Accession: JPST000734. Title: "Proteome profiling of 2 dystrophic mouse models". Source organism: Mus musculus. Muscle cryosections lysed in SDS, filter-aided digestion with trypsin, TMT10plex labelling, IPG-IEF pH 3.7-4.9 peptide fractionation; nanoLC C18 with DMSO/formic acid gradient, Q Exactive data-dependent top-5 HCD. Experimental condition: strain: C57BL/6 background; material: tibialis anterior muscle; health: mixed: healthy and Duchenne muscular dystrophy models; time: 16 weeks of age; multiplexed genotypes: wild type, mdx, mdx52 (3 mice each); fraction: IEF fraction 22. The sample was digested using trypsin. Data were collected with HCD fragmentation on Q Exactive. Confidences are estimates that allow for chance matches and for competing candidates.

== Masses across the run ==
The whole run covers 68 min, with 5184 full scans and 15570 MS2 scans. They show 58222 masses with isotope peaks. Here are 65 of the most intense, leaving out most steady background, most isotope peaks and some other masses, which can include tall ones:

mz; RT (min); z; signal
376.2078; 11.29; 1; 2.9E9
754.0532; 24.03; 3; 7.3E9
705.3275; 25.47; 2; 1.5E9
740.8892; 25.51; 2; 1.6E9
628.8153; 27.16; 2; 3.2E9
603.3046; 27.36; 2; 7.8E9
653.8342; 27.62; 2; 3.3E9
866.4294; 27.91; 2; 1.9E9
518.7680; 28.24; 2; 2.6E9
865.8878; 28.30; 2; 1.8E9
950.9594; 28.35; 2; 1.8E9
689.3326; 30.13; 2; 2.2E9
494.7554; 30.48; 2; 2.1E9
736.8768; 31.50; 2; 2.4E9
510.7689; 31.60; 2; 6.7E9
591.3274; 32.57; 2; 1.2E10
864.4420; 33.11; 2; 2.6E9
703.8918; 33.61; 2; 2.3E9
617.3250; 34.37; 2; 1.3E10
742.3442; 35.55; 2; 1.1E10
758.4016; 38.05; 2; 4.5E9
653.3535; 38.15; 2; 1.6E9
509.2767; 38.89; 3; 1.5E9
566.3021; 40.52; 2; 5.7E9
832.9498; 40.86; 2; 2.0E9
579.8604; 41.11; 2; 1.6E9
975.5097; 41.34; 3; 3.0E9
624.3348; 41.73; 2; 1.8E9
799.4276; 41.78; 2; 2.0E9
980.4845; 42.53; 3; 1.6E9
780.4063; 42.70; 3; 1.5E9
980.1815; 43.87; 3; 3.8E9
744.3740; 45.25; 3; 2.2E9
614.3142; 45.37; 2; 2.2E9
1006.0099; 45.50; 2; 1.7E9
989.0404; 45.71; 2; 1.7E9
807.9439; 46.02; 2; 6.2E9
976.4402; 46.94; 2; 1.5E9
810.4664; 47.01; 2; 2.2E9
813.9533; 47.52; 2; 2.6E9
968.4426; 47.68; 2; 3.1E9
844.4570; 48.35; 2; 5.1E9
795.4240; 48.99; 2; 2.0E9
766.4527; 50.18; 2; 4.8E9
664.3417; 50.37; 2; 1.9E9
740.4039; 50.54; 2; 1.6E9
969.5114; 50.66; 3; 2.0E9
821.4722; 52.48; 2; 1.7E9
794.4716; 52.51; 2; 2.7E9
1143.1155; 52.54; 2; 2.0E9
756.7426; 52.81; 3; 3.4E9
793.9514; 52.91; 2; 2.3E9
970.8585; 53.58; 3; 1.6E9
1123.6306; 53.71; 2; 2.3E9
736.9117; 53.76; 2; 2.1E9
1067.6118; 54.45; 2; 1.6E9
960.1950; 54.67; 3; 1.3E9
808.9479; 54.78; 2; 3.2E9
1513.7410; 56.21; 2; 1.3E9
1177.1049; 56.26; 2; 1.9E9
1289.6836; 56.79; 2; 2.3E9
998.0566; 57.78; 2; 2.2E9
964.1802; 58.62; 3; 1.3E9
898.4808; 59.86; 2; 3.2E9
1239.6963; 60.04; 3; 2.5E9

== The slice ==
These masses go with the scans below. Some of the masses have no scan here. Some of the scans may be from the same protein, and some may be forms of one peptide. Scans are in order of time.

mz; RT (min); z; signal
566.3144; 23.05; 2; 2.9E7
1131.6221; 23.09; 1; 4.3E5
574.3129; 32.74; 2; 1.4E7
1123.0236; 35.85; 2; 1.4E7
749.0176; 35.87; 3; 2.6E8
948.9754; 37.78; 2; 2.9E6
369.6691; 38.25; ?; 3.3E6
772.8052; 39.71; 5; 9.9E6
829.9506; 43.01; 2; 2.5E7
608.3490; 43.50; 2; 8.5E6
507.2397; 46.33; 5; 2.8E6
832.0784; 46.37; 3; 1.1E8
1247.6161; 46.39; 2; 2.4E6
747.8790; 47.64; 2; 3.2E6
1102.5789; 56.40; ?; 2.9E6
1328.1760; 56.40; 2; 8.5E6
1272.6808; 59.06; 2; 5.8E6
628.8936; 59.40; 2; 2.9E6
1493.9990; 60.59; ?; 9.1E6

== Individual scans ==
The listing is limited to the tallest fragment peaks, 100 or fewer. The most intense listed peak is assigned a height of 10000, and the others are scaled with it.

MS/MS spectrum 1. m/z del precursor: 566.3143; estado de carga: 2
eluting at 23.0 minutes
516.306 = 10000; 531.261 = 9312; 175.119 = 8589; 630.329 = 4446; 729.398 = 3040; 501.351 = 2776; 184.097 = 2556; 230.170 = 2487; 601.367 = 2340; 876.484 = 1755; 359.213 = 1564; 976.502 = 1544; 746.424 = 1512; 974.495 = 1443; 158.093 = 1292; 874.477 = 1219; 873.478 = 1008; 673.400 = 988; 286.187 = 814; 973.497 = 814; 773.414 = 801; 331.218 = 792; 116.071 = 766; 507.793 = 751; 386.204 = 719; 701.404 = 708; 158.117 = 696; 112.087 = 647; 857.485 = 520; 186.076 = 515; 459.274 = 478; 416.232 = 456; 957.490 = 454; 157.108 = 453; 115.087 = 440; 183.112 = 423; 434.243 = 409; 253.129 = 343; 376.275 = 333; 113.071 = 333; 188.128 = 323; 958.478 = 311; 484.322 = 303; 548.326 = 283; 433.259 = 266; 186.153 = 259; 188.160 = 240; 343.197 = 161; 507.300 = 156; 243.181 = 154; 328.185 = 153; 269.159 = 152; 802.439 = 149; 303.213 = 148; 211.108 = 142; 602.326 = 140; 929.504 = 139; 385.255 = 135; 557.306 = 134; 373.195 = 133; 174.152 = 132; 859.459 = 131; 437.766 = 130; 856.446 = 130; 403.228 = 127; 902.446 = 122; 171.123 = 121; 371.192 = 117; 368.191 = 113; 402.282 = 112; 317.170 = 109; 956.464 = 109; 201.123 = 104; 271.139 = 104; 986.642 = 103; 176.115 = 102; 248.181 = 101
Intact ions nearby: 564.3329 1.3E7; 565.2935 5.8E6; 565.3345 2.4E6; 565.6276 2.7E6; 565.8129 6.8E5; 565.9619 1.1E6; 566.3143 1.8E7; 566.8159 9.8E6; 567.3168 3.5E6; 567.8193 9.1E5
Peptide call: (tmt)-EGDVVK(succ)R (0.90)
Peak identities: 112.087 Imm-R-NH3, 157.108 y1-H2O, 158.093 y1-NH3, 175.119 y1, 230.170 tag ion, 328.185 int. VK(succ), 331.218 a1, 359.213 b1, 371.192 int. GDVV, 386.204 y2-NH3, 403.228 y2, 416.232 b2, 531.261 b3, 557.306 precursor-H2O²⁺, 601.367 y4, 630.329 b4, 701.404 a5, 729.398 b5, 773.414 y6

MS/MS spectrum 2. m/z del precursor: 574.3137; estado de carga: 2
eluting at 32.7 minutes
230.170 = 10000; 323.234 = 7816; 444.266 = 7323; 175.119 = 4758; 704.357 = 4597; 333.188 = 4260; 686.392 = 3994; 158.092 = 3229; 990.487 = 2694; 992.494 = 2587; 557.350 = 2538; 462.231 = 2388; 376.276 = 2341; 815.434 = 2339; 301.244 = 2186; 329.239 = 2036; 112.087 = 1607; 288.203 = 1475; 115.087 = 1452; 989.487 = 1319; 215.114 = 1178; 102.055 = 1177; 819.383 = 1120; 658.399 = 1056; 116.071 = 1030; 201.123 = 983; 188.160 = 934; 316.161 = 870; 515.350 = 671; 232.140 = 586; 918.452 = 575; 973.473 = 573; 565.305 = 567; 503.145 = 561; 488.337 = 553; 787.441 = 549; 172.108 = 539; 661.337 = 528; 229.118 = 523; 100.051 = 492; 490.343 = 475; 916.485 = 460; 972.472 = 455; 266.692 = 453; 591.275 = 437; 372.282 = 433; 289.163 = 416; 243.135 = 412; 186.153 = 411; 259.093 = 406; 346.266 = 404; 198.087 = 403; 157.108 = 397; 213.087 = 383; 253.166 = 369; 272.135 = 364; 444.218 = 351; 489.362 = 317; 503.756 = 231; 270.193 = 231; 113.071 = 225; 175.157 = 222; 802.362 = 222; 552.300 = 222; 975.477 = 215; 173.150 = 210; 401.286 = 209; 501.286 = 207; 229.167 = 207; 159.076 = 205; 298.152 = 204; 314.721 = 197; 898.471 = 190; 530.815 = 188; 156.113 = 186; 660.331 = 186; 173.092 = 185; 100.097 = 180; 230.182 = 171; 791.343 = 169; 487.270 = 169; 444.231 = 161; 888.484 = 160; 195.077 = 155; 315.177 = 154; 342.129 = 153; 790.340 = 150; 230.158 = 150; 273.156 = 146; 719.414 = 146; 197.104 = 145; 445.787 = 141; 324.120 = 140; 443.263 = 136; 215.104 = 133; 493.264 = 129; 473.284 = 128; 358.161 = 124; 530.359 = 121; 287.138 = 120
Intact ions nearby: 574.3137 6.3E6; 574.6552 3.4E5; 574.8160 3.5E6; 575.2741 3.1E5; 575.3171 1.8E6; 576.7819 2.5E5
Peptide call: (tmt)-VDLEETGR (0.99)
Peak identities: 102.055 Imm-E, 112.087 Imm-R-NH3, 157.108 y1-H2O, 158.092 y1-NH3, 159.076 int. TG, 175.119 y1, 201.123 int. DL-CO, 215.114 y2-NH3, 229.118 int. DL, 230.170 tag ion, 232.140 y2, 243.135 int. LE, 259.093 int. EE, 287.138 y5-H2O²⁺, 301.244 a1, 315.177 y3-H2O, 316.161 y3-NH3, 329.239 b1, 333.188 y3, 358.161 int. DLE, 444.218 y4-H2O, 444.266 b2, 462.231 y4, 557.350 b3, 565.305 precursor-H2O²⁺, 591.275 y5, 658.399 a4, 686.392 b4, 704.357 y6, 787.441 a5, 802.362 y7-NH3, 815.434 b5, 819.383 y7, 888.484 a6, 898.471 b6-H2O, 916.485 b6

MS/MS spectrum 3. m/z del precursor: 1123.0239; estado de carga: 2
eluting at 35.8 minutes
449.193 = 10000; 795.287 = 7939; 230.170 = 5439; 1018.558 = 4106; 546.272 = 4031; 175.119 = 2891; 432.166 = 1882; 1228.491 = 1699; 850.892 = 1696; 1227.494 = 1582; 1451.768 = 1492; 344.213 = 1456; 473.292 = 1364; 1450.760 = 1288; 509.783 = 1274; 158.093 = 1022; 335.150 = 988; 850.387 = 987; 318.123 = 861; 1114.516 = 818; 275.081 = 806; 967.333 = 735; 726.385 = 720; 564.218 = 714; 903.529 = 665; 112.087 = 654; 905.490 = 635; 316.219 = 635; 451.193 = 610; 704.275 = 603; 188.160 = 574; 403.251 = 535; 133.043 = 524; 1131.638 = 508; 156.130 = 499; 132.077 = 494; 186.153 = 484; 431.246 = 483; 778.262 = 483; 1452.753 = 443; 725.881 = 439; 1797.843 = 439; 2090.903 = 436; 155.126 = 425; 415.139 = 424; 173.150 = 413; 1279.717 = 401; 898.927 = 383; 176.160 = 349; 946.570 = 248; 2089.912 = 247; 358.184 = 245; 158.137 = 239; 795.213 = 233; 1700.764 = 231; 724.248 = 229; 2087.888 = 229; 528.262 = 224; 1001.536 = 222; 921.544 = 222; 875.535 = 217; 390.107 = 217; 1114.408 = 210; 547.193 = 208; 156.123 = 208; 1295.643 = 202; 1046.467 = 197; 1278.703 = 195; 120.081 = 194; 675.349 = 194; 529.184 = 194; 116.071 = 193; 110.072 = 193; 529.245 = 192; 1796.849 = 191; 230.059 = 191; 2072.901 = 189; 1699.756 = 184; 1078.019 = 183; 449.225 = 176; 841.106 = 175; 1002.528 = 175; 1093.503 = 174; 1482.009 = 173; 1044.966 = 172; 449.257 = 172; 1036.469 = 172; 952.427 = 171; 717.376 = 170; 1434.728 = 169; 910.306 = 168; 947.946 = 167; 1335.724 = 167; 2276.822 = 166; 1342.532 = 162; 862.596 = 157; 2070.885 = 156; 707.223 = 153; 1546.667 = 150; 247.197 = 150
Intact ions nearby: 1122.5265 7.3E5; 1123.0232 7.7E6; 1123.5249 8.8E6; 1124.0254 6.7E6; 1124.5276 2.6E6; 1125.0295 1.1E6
Peptide call: (tmt)-NSDK(tmt)DIFGDAC(cam)DNC(cam)R (0.99)
Peak identities: 112.087 Imm-R-NH3, 120.081 Imm-F, 133.043 Imm-C(cam), 158.093 y1-NH3, 175.119 y1, 230.170 tag ion, 275.081 int. NC(cam), 316.219 a1, 318.123 y2-NH3, 335.150 y2, 344.213 b1, 390.107 int. C(cam)DN, 403.251 a2, 431.246 b2, 432.166 y3-NH3, 449.193 y3, 473.292 int. DK(tmt), 528.262 b3-H2O, 529.245 b3-NH3, 546.272 b3, 547.193 y4-NH3, 564.218 y4, 675.349 int. SDK(tmt)D, 707.223 y5-NH3, 717.376 b9-NH3²⁺, 724.248 y5, 725.881 b9²⁺, 726.385 b9²⁺+i, 778.262 y6-NH3, 795.287 y6, 850.387 y12²⁺, 850.892 y12²⁺+i, 875.535 a4, 898.927 b12²⁺, 903.529 b4, 910.306 y7, 967.333 y8, 1001.536 b5-NH3, 1018.558 b5, 1114.408 y9, 1114.516 precursor-NH3²⁺, 1131.638 b6, 1227.494 y10, 1228.491 y10+i, 1278.703 b7, 1335.724 b8, 1450.760 b9, 1451.768 b9+i, 1699.756 y12, 1700.764 y12+i, 1796.849 b12

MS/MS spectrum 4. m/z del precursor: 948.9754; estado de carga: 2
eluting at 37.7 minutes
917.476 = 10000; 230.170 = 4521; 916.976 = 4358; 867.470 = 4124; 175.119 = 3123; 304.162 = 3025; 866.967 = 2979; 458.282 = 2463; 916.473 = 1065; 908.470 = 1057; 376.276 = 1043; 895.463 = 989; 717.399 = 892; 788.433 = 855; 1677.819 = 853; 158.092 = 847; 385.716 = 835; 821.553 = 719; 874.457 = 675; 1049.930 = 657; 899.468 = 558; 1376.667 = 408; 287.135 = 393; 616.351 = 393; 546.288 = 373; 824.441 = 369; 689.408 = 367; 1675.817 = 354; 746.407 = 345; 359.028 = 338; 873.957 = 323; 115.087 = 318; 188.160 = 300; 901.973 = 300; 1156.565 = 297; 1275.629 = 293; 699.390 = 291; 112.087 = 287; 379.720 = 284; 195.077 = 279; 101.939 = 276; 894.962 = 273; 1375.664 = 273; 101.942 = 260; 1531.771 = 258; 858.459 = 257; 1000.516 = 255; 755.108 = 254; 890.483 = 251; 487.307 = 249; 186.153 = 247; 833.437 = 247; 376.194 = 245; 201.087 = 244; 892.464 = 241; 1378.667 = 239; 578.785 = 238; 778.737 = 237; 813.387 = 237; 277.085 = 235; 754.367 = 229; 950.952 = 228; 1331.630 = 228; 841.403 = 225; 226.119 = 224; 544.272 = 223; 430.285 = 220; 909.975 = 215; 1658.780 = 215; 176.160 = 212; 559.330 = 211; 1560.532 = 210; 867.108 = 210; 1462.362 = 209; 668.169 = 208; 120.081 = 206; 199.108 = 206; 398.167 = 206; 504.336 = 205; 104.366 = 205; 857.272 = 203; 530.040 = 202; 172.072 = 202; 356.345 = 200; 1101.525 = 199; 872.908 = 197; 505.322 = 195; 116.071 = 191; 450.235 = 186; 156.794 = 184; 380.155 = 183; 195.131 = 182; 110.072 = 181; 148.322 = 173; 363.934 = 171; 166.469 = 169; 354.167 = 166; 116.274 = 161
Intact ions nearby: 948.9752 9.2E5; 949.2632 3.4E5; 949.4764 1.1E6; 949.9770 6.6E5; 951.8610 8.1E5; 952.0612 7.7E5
Peptide call: (tmt)-K(succ)TGTAEM(ox)SSILEER (0.90)
Peak identities: 112.087 Imm-R-NH3, 158.092 y1-NH3, 175.119 y1, 230.170 tag ion, 287.135 y2-NH3, 304.162 y2, 430.285 a1, 458.282 b1, 546.288 y4, 559.330 b2, 616.351 b3, 689.408 a4, 699.390 b4-H2O, 717.399 b4, 746.407 y6, 788.433 b5, 833.437 y7, 899.468 b6-H2O, 916.473 y8-CH4SO, 916.976 precursor-CH4SO²⁺, 917.476 b6, 1000.516 b7-CH4SO, 1375.664 y13-CH4SO, 1376.667 y13-CH4SO+i

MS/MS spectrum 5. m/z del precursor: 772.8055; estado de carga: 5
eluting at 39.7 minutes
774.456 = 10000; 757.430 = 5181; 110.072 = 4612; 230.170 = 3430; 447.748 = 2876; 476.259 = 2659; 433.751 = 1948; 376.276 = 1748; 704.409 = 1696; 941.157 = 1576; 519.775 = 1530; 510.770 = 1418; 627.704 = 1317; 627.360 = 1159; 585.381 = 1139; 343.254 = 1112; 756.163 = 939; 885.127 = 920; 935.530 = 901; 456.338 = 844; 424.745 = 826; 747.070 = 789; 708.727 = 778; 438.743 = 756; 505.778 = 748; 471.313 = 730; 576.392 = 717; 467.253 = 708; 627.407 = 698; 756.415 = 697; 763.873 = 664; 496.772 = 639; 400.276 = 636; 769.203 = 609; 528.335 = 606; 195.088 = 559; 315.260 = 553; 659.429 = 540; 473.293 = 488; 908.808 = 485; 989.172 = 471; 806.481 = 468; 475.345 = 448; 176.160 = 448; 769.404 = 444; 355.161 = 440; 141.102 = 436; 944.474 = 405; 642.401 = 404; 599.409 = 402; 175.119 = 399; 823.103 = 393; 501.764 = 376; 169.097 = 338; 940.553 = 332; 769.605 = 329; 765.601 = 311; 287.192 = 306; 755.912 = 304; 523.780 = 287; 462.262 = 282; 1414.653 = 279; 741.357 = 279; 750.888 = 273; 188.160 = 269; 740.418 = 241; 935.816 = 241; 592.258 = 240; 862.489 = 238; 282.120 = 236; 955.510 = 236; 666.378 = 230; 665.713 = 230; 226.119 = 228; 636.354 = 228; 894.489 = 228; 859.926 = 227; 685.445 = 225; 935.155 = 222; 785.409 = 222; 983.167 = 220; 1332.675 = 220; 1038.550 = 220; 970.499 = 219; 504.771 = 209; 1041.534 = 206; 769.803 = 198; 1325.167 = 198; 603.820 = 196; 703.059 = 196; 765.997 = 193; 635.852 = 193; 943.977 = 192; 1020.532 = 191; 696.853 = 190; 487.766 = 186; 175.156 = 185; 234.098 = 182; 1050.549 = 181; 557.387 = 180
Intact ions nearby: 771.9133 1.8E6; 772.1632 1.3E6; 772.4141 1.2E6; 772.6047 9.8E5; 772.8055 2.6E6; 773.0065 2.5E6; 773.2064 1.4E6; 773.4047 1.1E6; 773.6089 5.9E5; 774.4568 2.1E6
Peptide call: (tmt)-ILEGDHGSPAGEIDDEDK(tmt)DK(tmt)DETETVK(tmt) isolated at M+1 (0.99)
Peak identities: 110.072 Imm-H, 141.102 int. PA-CO, 169.097 int. PA, 195.088 int. HG, 226.119 int. PAG, 230.170 tag ion, 282.120 int. HGS, 315.260 a1, 343.254 b1, 355.161 int. PAGE, 376.276 y1, 438.743 b6-H2O²⁺, 447.748 b6²⁺, 456.338 b2, 467.253 b7-H2O²⁺, 473.293 int. DK(tmt), 475.345 y2, 476.259 b7²⁺, 510.770 b8-H2O²⁺, 519.775 b8²⁺, 557.387 a3, 576.392 y3, 585.381 b3, 603.820 b10²⁺, 642.401 b4, 665.713 y11³⁺, 696.853 b12²⁺, 704.409 y8²⁺, 708.727 y12³⁺, 747.070 y13³⁺, 757.430 b5, 769.203 precursor-NH3⁵⁺, 769.404 precursor-NH3⁵⁺+i, 769.605 precursor-NH3⁵⁺+2i, 769.803 precursor-NH3⁵⁺+3i, 785.409 y14³⁺, 806.481 y5, 823.103 y15³⁺, 885.127 y17³⁺, 894.489 b6, 908.808 y18³⁺, 935.530 y6, 940.553 y10²⁺, 941.157 y19³⁺, 989.172 y21³⁺, 1020.532 b8-H2O, 1038.550 b8, 1050.549 y7

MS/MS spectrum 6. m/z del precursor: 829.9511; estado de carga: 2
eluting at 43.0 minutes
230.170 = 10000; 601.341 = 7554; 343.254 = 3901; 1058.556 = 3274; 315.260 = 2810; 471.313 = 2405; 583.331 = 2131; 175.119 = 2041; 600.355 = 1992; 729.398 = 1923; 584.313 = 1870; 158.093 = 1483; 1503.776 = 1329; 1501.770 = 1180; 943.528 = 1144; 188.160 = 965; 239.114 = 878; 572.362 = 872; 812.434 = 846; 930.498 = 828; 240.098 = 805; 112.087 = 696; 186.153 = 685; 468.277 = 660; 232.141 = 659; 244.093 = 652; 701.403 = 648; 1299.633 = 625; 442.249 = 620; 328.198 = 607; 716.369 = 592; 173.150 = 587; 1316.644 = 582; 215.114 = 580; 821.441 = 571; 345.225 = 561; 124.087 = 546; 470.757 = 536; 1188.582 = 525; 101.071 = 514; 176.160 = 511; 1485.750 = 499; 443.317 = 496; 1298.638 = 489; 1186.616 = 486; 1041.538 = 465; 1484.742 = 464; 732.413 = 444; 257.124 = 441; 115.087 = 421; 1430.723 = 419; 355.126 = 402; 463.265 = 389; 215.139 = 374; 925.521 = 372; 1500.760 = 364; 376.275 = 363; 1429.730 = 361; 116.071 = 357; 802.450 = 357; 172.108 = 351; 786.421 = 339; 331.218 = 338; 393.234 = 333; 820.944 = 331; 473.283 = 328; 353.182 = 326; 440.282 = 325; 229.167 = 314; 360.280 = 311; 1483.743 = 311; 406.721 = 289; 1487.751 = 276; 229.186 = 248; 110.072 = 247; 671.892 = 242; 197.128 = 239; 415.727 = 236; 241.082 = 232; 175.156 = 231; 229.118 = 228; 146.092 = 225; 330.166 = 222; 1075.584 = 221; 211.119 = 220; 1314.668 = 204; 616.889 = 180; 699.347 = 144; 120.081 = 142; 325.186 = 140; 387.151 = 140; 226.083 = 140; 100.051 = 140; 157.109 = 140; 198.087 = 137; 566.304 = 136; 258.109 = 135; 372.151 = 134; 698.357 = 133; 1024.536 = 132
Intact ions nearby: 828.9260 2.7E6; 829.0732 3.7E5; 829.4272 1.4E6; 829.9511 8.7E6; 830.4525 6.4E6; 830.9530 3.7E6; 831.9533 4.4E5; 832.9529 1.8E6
Peptide call: (tmt)-LQEETLDQQLGR (0.99)
Peak identities: 101.071 Imm-Q, 112.087 Imm-R-NH3, 157.109 y1-H2O, 158.093 y1-NH3, 175.119 y1, 197.128 int. TL-H2O, 215.114 y2-NH3, 215.139 int. TL, 229.118 int. LD, 230.170 tag ion, 232.141 y2, 240.098 int. QE-H2O, 244.093 int. DQ, 257.124 int. QQ, 258.109 int. QE, 315.260 a1, 328.198 y3-NH3, 330.166 int. TLD, 343.254 b1, 345.225 y3, 372.151 int. DQQ, 387.151 int. QEE, 406.721 y7-NH3²⁺, 443.317 a2, 471.313 b2, 473.283 y4, 572.362 a3, 583.331 b3-NH3, 584.313 y5-NH3, 600.355 b3, 601.341 y5, 698.357 y6-H2O, 699.347 y6-NH3, 701.403 a4, 716.369 y6, 729.398 b4, 812.434 b5-H2O, 820.944 precursor-H2O²⁺, 821.441 precursor-NH3²⁺, 925.521 b6-H2O, 930.498 y8, 943.528 b6, 1041.538 b7-NH3, 1058.556 b7, 1186.616 b8, 1188.582 y10, 1298.638 y11-H2O, 1299.633 y11-H2O+i, 1314.668 b9, 1316.644 y11

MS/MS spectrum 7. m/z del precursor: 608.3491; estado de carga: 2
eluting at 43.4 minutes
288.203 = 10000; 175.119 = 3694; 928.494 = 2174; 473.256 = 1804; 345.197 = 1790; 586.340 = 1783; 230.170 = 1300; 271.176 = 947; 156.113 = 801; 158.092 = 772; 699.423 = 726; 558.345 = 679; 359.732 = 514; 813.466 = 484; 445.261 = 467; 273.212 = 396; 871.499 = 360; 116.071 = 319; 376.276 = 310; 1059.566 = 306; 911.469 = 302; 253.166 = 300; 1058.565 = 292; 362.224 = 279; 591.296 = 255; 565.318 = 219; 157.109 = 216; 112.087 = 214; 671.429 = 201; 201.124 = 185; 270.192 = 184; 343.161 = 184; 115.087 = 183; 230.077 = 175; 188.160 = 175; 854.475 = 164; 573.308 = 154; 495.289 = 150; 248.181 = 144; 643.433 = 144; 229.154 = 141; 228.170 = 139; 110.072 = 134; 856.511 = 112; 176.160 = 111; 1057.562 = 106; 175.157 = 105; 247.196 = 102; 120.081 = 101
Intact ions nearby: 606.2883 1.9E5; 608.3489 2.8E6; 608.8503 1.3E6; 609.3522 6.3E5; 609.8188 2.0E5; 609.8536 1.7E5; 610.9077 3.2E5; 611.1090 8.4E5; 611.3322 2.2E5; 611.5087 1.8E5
Peptide call: (tmt)-DQLLNDIR (0.99)
Peak identities: 112.087 Imm-R-NH3, 157.109 y1-H2O, 158.092 y1-NH3, 175.119 y1, 230.077 int. ND, 230.170 tag ion, 270.192 y2-H2O, 271.176 y2-NH3, 288.203 y2, 343.161 int. LND, 345.197 b1, 445.261 a2, 473.256 b2, 558.345 a3, 586.340 b3, 671.429 a4, 699.423 b4, 813.466 b5, 854.475 y7-NH3, 871.499 y7, 911.469 b6-NH3, 928.494 b6

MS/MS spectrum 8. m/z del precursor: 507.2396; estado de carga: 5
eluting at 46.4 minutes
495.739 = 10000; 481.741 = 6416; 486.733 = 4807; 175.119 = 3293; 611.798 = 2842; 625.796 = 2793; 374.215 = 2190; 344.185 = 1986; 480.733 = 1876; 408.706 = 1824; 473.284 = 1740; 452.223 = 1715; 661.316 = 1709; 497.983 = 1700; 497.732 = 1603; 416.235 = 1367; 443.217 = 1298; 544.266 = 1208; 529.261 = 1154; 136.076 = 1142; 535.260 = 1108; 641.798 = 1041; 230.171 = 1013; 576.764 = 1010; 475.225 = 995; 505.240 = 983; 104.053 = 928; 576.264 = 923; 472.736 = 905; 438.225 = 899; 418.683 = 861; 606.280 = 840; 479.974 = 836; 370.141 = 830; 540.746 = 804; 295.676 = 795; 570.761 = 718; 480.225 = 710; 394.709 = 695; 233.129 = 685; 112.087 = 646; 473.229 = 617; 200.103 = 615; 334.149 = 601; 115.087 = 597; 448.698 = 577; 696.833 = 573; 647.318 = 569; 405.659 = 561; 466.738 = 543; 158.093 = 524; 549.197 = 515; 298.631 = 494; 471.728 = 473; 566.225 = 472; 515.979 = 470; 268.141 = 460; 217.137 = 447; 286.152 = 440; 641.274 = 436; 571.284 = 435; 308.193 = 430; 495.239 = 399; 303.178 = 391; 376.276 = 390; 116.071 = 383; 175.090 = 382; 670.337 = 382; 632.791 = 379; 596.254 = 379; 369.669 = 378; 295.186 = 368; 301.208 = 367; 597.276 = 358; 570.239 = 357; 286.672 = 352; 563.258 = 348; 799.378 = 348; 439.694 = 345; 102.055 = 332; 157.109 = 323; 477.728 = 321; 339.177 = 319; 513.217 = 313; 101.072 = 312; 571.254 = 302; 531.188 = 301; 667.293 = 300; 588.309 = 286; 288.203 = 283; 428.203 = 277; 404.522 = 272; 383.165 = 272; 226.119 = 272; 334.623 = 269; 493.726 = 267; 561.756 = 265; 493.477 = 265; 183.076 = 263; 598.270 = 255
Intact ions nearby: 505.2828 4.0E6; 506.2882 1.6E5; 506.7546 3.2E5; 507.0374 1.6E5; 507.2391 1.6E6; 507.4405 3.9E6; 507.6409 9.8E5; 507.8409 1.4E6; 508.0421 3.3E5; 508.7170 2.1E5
Peptide call: (tmt)-ADRDESSPYAAMLAAQDVAQR and a calcium ion in place of two protons (+37.947 Da), position not fixed by the fragments (0.90)
Peak identities: 101.072 Imm-Q, 102.055 Imm-E, 104.053 Imm-M, 112.087 Imm-R-NH3, 136.076 Imm-Y, 157.109 y1-H2O, 158.093 y1-NH3, 175.119 y1, 200.103 int. AQ, 230.171 tag ion, 286.152 y2-NH3, 286.672 b3²⁺, 301.208 b1, 303.178 y2, 344.185 b4²⁺, 374.215 y3, 408.706 b5²⁺, 416.235 b2, 439.694 y8-H2O²⁺, 443.217 b6-H2O²⁺, 448.698 y8²⁺, 452.223 b6²⁺, 473.284 y4, 486.733 b7-H2O²⁺, 495.739 b7²⁺, 505.240 y9²⁺, 535.260 b8-H2O²⁺, 544.266 b8²⁺, 561.756 y10-H2O²⁺, 570.761 y10²⁺, 597.276 y11-H2O²⁺, 606.280 y11²⁺, 625.796 b9²⁺, 632.791 y12-H2O²⁺, 641.798 y12²⁺, 661.316 b10²⁺, 670.337 b4-NH3, 696.833 b11²⁺, 799.378 b5-NH3

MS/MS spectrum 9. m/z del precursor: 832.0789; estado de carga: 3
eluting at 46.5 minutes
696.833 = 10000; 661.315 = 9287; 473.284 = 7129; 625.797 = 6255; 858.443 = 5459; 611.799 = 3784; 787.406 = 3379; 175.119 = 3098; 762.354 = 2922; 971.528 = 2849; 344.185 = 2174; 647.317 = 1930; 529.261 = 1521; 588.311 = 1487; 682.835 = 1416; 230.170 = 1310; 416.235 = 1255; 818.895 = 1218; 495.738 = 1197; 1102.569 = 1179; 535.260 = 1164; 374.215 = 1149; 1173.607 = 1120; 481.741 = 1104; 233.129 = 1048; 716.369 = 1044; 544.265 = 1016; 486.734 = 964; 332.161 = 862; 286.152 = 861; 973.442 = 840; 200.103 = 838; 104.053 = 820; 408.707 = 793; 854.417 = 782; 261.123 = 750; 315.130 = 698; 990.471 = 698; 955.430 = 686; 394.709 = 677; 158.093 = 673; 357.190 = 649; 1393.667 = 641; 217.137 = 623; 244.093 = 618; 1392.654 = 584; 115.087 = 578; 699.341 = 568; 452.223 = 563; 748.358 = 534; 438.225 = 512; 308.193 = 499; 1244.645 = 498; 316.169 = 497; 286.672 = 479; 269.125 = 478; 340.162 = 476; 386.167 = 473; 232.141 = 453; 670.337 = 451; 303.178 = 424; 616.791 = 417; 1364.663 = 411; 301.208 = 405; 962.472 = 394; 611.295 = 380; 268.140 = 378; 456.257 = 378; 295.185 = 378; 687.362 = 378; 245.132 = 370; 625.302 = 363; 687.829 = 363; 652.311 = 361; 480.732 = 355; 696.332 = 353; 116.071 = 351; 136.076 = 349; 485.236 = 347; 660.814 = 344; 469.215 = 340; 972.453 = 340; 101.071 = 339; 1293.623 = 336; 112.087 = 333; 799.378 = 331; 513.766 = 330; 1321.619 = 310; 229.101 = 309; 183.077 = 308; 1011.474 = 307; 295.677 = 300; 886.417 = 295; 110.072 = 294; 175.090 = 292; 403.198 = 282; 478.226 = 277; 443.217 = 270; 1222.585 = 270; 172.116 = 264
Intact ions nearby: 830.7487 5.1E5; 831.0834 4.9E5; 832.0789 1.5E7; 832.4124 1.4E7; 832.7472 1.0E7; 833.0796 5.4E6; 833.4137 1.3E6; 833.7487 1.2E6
Compared with scan 8, the neutral mass is about 37.95 Da lighter. The peaks in common include scan 8's b8²⁺, b9²⁺, b10²⁺, b11²⁺, y1, y2, y3 and y4.
Peptide call: (tmt)-ADRDESSPYAAMLAAQDVAQR (0.99)
Peak identities: 101.071 Imm-Q, 104.053 Imm-M, 112.087 Imm-R-NH3, 136.076 Imm-Y, 158.093 y1-NH3, 175.119 y1, 200.103 int. AQ, 217.137 int. ML-CO, 230.170 tag ion, 233.129 int. PY-CO, 244.093 int. QD, 245.132 int. ML, 261.123 int. PY, 286.152 y2-NH3, 286.672 b3²⁺, 301.208 b1, 303.178 y2, 315.130 int. AQD, 316.169 int. AML, 332.161 int. PYA, 344.185 b4²⁺, 357.190 y3-NH3, 374.215 y3, 386.167 int. AAQD, 403.198 int. PYAA, 408.707 b5²⁺, 416.235 b2, 443.217 b6-H2O²⁺, 452.223 b6²⁺, 456.257 y4-NH3, 473.284 y4, 486.734 b7-H2O²⁺, 495.738 b7²⁺, 535.260 b8-H2O²⁺, 544.265 b8²⁺, 588.311 y5, 616.791 b9-H2O²⁺, 625.797 b9²⁺, 652.311 b10-H2O²⁺, 661.315 b10²⁺, 670.337 b4-NH3, 687.362 b4, 687.829 b11-H2O²⁺, 696.833 b11²⁺, 699.341 y6-NH3, 716.369 y6, 762.354 b12²⁺, 787.406 y7, 799.378 b5-NH3, 818.895 b13²⁺, 854.417 b14²⁺, 858.443 y8, 886.417 b6-NH3, 962.472 a7, 971.528 y9, 972.453 b7-H2O, 973.442 b7-NH3, 990.471 b7, 1011.474 b17²⁺, 1102.569 y10, 1173.607 y11, 1244.645 y12, 1293.623 a10, 1321.619 b10, 1364.663 a11, 1392.654 b11, 1393.667 b11+i

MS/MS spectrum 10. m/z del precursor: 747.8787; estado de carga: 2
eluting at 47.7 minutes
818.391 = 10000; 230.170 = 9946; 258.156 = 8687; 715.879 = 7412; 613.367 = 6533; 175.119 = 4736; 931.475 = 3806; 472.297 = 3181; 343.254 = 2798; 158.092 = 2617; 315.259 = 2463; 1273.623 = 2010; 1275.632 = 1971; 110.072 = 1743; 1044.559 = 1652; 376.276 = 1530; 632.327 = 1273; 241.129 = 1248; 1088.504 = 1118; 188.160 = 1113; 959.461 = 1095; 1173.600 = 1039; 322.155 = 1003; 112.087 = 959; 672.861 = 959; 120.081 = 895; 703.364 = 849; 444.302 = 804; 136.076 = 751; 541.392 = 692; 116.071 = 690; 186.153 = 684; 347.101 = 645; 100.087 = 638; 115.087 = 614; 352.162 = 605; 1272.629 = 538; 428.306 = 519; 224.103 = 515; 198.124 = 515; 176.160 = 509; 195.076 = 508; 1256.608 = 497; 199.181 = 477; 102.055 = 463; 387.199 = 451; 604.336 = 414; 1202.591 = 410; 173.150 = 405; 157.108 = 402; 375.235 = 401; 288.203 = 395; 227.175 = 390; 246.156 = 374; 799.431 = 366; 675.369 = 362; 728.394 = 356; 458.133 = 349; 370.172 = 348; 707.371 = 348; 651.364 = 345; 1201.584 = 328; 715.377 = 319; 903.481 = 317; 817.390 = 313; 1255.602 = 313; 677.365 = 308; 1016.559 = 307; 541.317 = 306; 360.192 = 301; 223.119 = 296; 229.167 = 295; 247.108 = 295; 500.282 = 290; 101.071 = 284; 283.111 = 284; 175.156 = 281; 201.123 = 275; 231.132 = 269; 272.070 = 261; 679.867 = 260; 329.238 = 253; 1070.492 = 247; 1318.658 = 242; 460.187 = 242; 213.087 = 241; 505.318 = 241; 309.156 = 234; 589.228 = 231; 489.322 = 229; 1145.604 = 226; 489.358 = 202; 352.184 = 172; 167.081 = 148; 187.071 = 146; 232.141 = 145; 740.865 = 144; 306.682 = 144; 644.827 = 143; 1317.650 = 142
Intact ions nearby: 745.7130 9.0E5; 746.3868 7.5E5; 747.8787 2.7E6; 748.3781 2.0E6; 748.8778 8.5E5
Peptide call: (tmt)-LEC(cam)ADLLEM(ox)R (0.99)
Peak identities: 102.055 Imm-E, 112.087 Imm-R-NH3, 157.108 y1-H2O, 158.092 y1-NH3, 175.119 y1, 230.170 tag ion, 258.156 y2-CH4SO, 315.259 a1, 322.155 y2, 343.254 b1, 347.101 int. C(cam)AD, 387.199 y3-CH4SO, 444.302 a2, 460.187 int. C(cam)ADL, 472.297 b2, 500.282 y4-CH4SO, 604.336 a3, 613.367 y5-CH4SO, 632.327 b3, 675.369 a4, 677.365 y5, 703.364 b4, 715.879 precursor-CH4SO²⁺, 728.394 y6-CH4SO, 799.431 y7-CH4SO, 818.391 b5, 903.481 a6, 931.475 b6, 959.461 y8-CH4SO, 1016.559 a7, 1044.559 b7, 1088.504 y9-CH4SO, 1145.604 a8, 1173.600 b8

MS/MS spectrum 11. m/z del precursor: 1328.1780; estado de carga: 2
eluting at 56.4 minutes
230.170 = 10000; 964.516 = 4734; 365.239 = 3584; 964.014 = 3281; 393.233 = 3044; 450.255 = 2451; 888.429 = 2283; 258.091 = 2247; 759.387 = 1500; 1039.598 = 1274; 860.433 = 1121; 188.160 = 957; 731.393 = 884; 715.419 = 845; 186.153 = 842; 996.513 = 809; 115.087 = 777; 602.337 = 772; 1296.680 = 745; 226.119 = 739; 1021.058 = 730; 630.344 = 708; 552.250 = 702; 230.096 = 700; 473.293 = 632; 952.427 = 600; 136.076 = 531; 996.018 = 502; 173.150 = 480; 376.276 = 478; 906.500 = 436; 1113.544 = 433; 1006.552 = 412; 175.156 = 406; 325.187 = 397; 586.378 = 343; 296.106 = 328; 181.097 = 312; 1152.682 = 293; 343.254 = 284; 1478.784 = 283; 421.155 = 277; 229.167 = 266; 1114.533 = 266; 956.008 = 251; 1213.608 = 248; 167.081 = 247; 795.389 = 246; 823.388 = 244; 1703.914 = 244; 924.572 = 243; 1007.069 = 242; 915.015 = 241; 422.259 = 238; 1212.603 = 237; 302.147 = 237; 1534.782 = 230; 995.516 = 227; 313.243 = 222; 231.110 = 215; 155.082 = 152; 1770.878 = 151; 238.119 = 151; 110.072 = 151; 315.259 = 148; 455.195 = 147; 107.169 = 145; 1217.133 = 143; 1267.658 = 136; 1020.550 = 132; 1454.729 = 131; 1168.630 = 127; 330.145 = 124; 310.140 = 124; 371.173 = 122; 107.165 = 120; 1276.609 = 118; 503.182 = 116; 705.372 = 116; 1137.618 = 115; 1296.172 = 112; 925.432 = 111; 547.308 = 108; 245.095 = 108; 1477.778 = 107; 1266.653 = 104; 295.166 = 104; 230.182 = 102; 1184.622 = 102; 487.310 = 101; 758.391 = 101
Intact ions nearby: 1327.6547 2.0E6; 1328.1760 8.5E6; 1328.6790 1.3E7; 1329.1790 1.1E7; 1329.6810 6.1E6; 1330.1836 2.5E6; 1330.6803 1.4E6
Peptide call: (tmt)-YGPM(ox)EEPQVIEK(tmt)DLPC(cam)YL (0.99)
Peak identities: 136.076 Imm-Y, 230.170 tag ion, 295.166 y2, 325.187 int. PQV, 365.239 a1, 371.173 int. LPC(cam), 393.233 b1, 421.155 int. PC(cam)Y, 422.259 a2, 450.255 b2, 455.195 y3, 503.182 int. PM(ox)EE, 547.308 b3, 552.250 y4, 586.378 int. K(tmt)DL, 602.337 int. EK(tmt)D, 630.344 b4-CH4SO, 715.419 int. IEK(tmt)D, 731.393 y10-NH3²⁺, 759.387 b5-CH4SO, 795.389 a5, 823.388 b5, 888.429 b6-CH4SO, 924.572 int. PQVIEK(tmt), 952.427 b6, 996.018 b13²⁺, 996.513 b13²⁺+i, 1113.544 b8-CH4SO, 1137.618 y7, 1212.603 b9-CH4SO, 1213.608 b9-CH4SO+i, 1266.653 y8, 1267.658 y8+i, 1276.609 b9, 1296.172 precursor-CH4SO²⁺, 1454.729 b11-CH4SO, 1703.914 y12

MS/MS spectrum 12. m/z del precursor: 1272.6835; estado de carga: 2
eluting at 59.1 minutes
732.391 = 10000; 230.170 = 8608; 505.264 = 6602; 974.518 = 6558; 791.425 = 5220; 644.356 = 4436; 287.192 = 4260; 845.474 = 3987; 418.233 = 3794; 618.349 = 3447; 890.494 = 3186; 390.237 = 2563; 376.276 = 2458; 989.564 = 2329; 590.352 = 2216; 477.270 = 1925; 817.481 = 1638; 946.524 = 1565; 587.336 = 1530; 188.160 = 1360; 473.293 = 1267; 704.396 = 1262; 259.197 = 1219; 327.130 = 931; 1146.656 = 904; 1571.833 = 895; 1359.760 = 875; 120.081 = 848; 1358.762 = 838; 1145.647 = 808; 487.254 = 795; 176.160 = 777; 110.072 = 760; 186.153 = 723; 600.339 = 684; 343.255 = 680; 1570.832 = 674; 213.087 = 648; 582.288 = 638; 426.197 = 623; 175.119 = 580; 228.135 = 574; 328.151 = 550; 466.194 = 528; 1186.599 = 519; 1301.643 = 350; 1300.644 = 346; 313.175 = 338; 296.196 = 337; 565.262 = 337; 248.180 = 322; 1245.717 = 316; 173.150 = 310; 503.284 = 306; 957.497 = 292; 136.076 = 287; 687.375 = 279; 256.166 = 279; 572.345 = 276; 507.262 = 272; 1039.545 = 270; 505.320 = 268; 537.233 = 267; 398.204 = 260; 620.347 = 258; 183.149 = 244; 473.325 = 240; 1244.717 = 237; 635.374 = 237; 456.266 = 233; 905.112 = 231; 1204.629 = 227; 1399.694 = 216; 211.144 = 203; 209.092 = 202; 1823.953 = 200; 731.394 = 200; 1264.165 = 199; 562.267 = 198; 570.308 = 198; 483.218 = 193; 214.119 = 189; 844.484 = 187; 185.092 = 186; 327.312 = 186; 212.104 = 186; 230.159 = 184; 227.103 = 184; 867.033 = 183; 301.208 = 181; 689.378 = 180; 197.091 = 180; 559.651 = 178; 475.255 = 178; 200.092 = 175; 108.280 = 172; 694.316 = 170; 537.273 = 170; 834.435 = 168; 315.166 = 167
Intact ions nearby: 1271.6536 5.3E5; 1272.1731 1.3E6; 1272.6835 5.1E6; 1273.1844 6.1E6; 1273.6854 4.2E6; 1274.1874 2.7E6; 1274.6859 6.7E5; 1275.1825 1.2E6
Peptide call: (tmt)-GMSLNLEPDNVGVVVFGND(-h2o)K(tmt) (0.90)
Peak identities: 120.081 Imm-F, 185.092 int. PD-CO, 209.092 int. EP-H2O, 213.087 int. PD, 214.119 int. NV, 227.103 int. EP, 228.135 int. LN, 230.170 tag ion, 256.166 int. VGV, 259.197 a1, 287.192 b1, 315.166 int. SLN, 327.130 int. PDN, 376.276 y1, 390.237 a2, 418.233 b2, 426.197 int. PDNV, 456.266 y2-NH3, 473.293 y2, 477.270 a3, 483.218 int. PDNVG, 487.254 b3-H2O, 505.264 b3, 570.308 y3-NH3, 582.288 int. PDNVGV, 587.336 y3, 590.352 a4, 600.339 b4-H2O, 618.349 b4, 644.356 y4, 704.396 a5, 732.391 b5, 791.425 y5, 817.481 a6, 845.474 b6, 890.494 y6, 946.524 a7, 957.497 b7-NH3, 974.518 b7, 989.564 y7, 1145.647 y9, 1146.656 y9+i, 1186.599 b9, 1244.717 y10, 1245.717 y10+i, 1264.165 precursor-NH3²⁺, 1300.644 b10, 1301.643 b10+i, 1358.762 y11, 1359.760 y11+i, 1570.832 y13, 1571.833 y13+i

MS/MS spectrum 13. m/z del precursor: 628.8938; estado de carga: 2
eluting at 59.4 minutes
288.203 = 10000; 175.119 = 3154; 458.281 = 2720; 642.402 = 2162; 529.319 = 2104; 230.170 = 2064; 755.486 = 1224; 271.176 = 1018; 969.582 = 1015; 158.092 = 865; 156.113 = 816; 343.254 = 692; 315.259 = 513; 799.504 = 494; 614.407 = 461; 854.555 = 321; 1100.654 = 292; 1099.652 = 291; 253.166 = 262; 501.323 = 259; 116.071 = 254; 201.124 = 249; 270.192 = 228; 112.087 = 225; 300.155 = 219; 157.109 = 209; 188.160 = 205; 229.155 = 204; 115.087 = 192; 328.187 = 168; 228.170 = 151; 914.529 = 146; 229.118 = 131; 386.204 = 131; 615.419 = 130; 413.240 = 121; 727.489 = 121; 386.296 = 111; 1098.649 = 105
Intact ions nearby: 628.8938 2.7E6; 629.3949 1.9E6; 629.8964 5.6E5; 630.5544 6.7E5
Peptide call: (tmt)-LDAILVDLR (0.99)
Peak identities: 112.087 Imm-R-NH3, 157.109 y1-H2O, 158.092 y1-NH3, 175.119 y1, 201.124 int. DL-CO, 229.118 int. DL, 230.170 tag ion, 270.192 y2-H2O, 271.176 y2-NH3, 288.203 y2, 300.155 int. DAI, 315.259 a1, 328.187 int. LVD, 343.254 b1, 386.204 y3-NH3, 413.240 int. DAIL, 458.281 b2, 501.323 a3, 529.319 b3, 614.407 a4, 642.402 b4, 727.489 a5, 755.486 b5, 799.504 y7, 854.555 b6, 914.529 y8, 969.582 b7

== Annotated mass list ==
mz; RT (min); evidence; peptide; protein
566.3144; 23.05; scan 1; (tmt)-EGDVVK(succ)R; Atp5f1a
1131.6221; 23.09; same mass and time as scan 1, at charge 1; (tmt)-EGDVVK(succ)R; Atp5f1a
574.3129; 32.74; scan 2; (tmt)-VDLEETGR; Atp5f1a
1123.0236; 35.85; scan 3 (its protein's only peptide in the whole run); (tmt)-NSDK(tmt)DIFGDAC(cam)DNC(cam)R; Thbs4 (rests on one peptide)
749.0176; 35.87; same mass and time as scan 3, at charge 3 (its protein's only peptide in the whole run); (tmt)-NSDK(tmt)DIFGDAC(cam)DNC(cam)R; Thbs4 (rests on one peptide)
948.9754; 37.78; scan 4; (tmt)-K(succ)TGTAEM(ox)SSILEER; Atp5f1a
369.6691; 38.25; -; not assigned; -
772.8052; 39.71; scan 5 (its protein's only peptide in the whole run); (tmt)-ILEGDHGSPAGEIDDEDK(tmt)DK(tmt)DETETVK(tmt) isolated at M+1; Pcm1 (rests on one peptide)
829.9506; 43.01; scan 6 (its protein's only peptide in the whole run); (tmt)-LQEETLDQQLGR; Npc1 (rests on one peptide)
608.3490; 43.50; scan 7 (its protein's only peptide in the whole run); (tmt)-DQLLNDIR; Lmod3 (rests on one peptide)
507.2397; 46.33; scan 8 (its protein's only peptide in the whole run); (tmt)-ADRDESSPYAAMLAAQDVAQR, carrying a calcium ion in place of two protons (+37.947 Da) at an undetermined site; Rps14 (rests on one peptide)
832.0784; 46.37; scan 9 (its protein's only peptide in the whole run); (tmt)-ADRDESSPYAAMLAAQDVAQR; Rps14 (rests on one peptide)
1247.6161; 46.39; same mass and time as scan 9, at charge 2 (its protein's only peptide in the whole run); (tmt)-ADRDESSPYAAMLAAQDVAQR; Rps14 (rests on one peptide)
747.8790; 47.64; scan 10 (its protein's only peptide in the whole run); (tmt)-LEC(cam)ADLLEM(ox)R; Dars2 (rests on one peptide)
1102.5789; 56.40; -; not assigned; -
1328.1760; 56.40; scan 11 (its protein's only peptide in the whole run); (tmt)-YGPM(ox)EEPQVIEK(tmt)DLPC(cam)YL; Gpx4 (rests on one peptide)
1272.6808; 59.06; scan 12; (tmt)-GMSLNLEPDNVGVVVFGND(-h2o)K(tmt); Atp5f1a
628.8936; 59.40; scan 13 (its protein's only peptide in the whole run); (tmt)-LDAILVDLR; B3galt6 (rests on one peptide)
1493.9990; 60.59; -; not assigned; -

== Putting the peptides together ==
- Scans 1, 2, 4 and 12: 4 peptides of ATP synthase F(1) complex subunit alpha, mitochondrial (Atp5f1a, Q03265). These scans cover residues 45-58, 66-73, 104-123 and 127-133 of its 553 residues.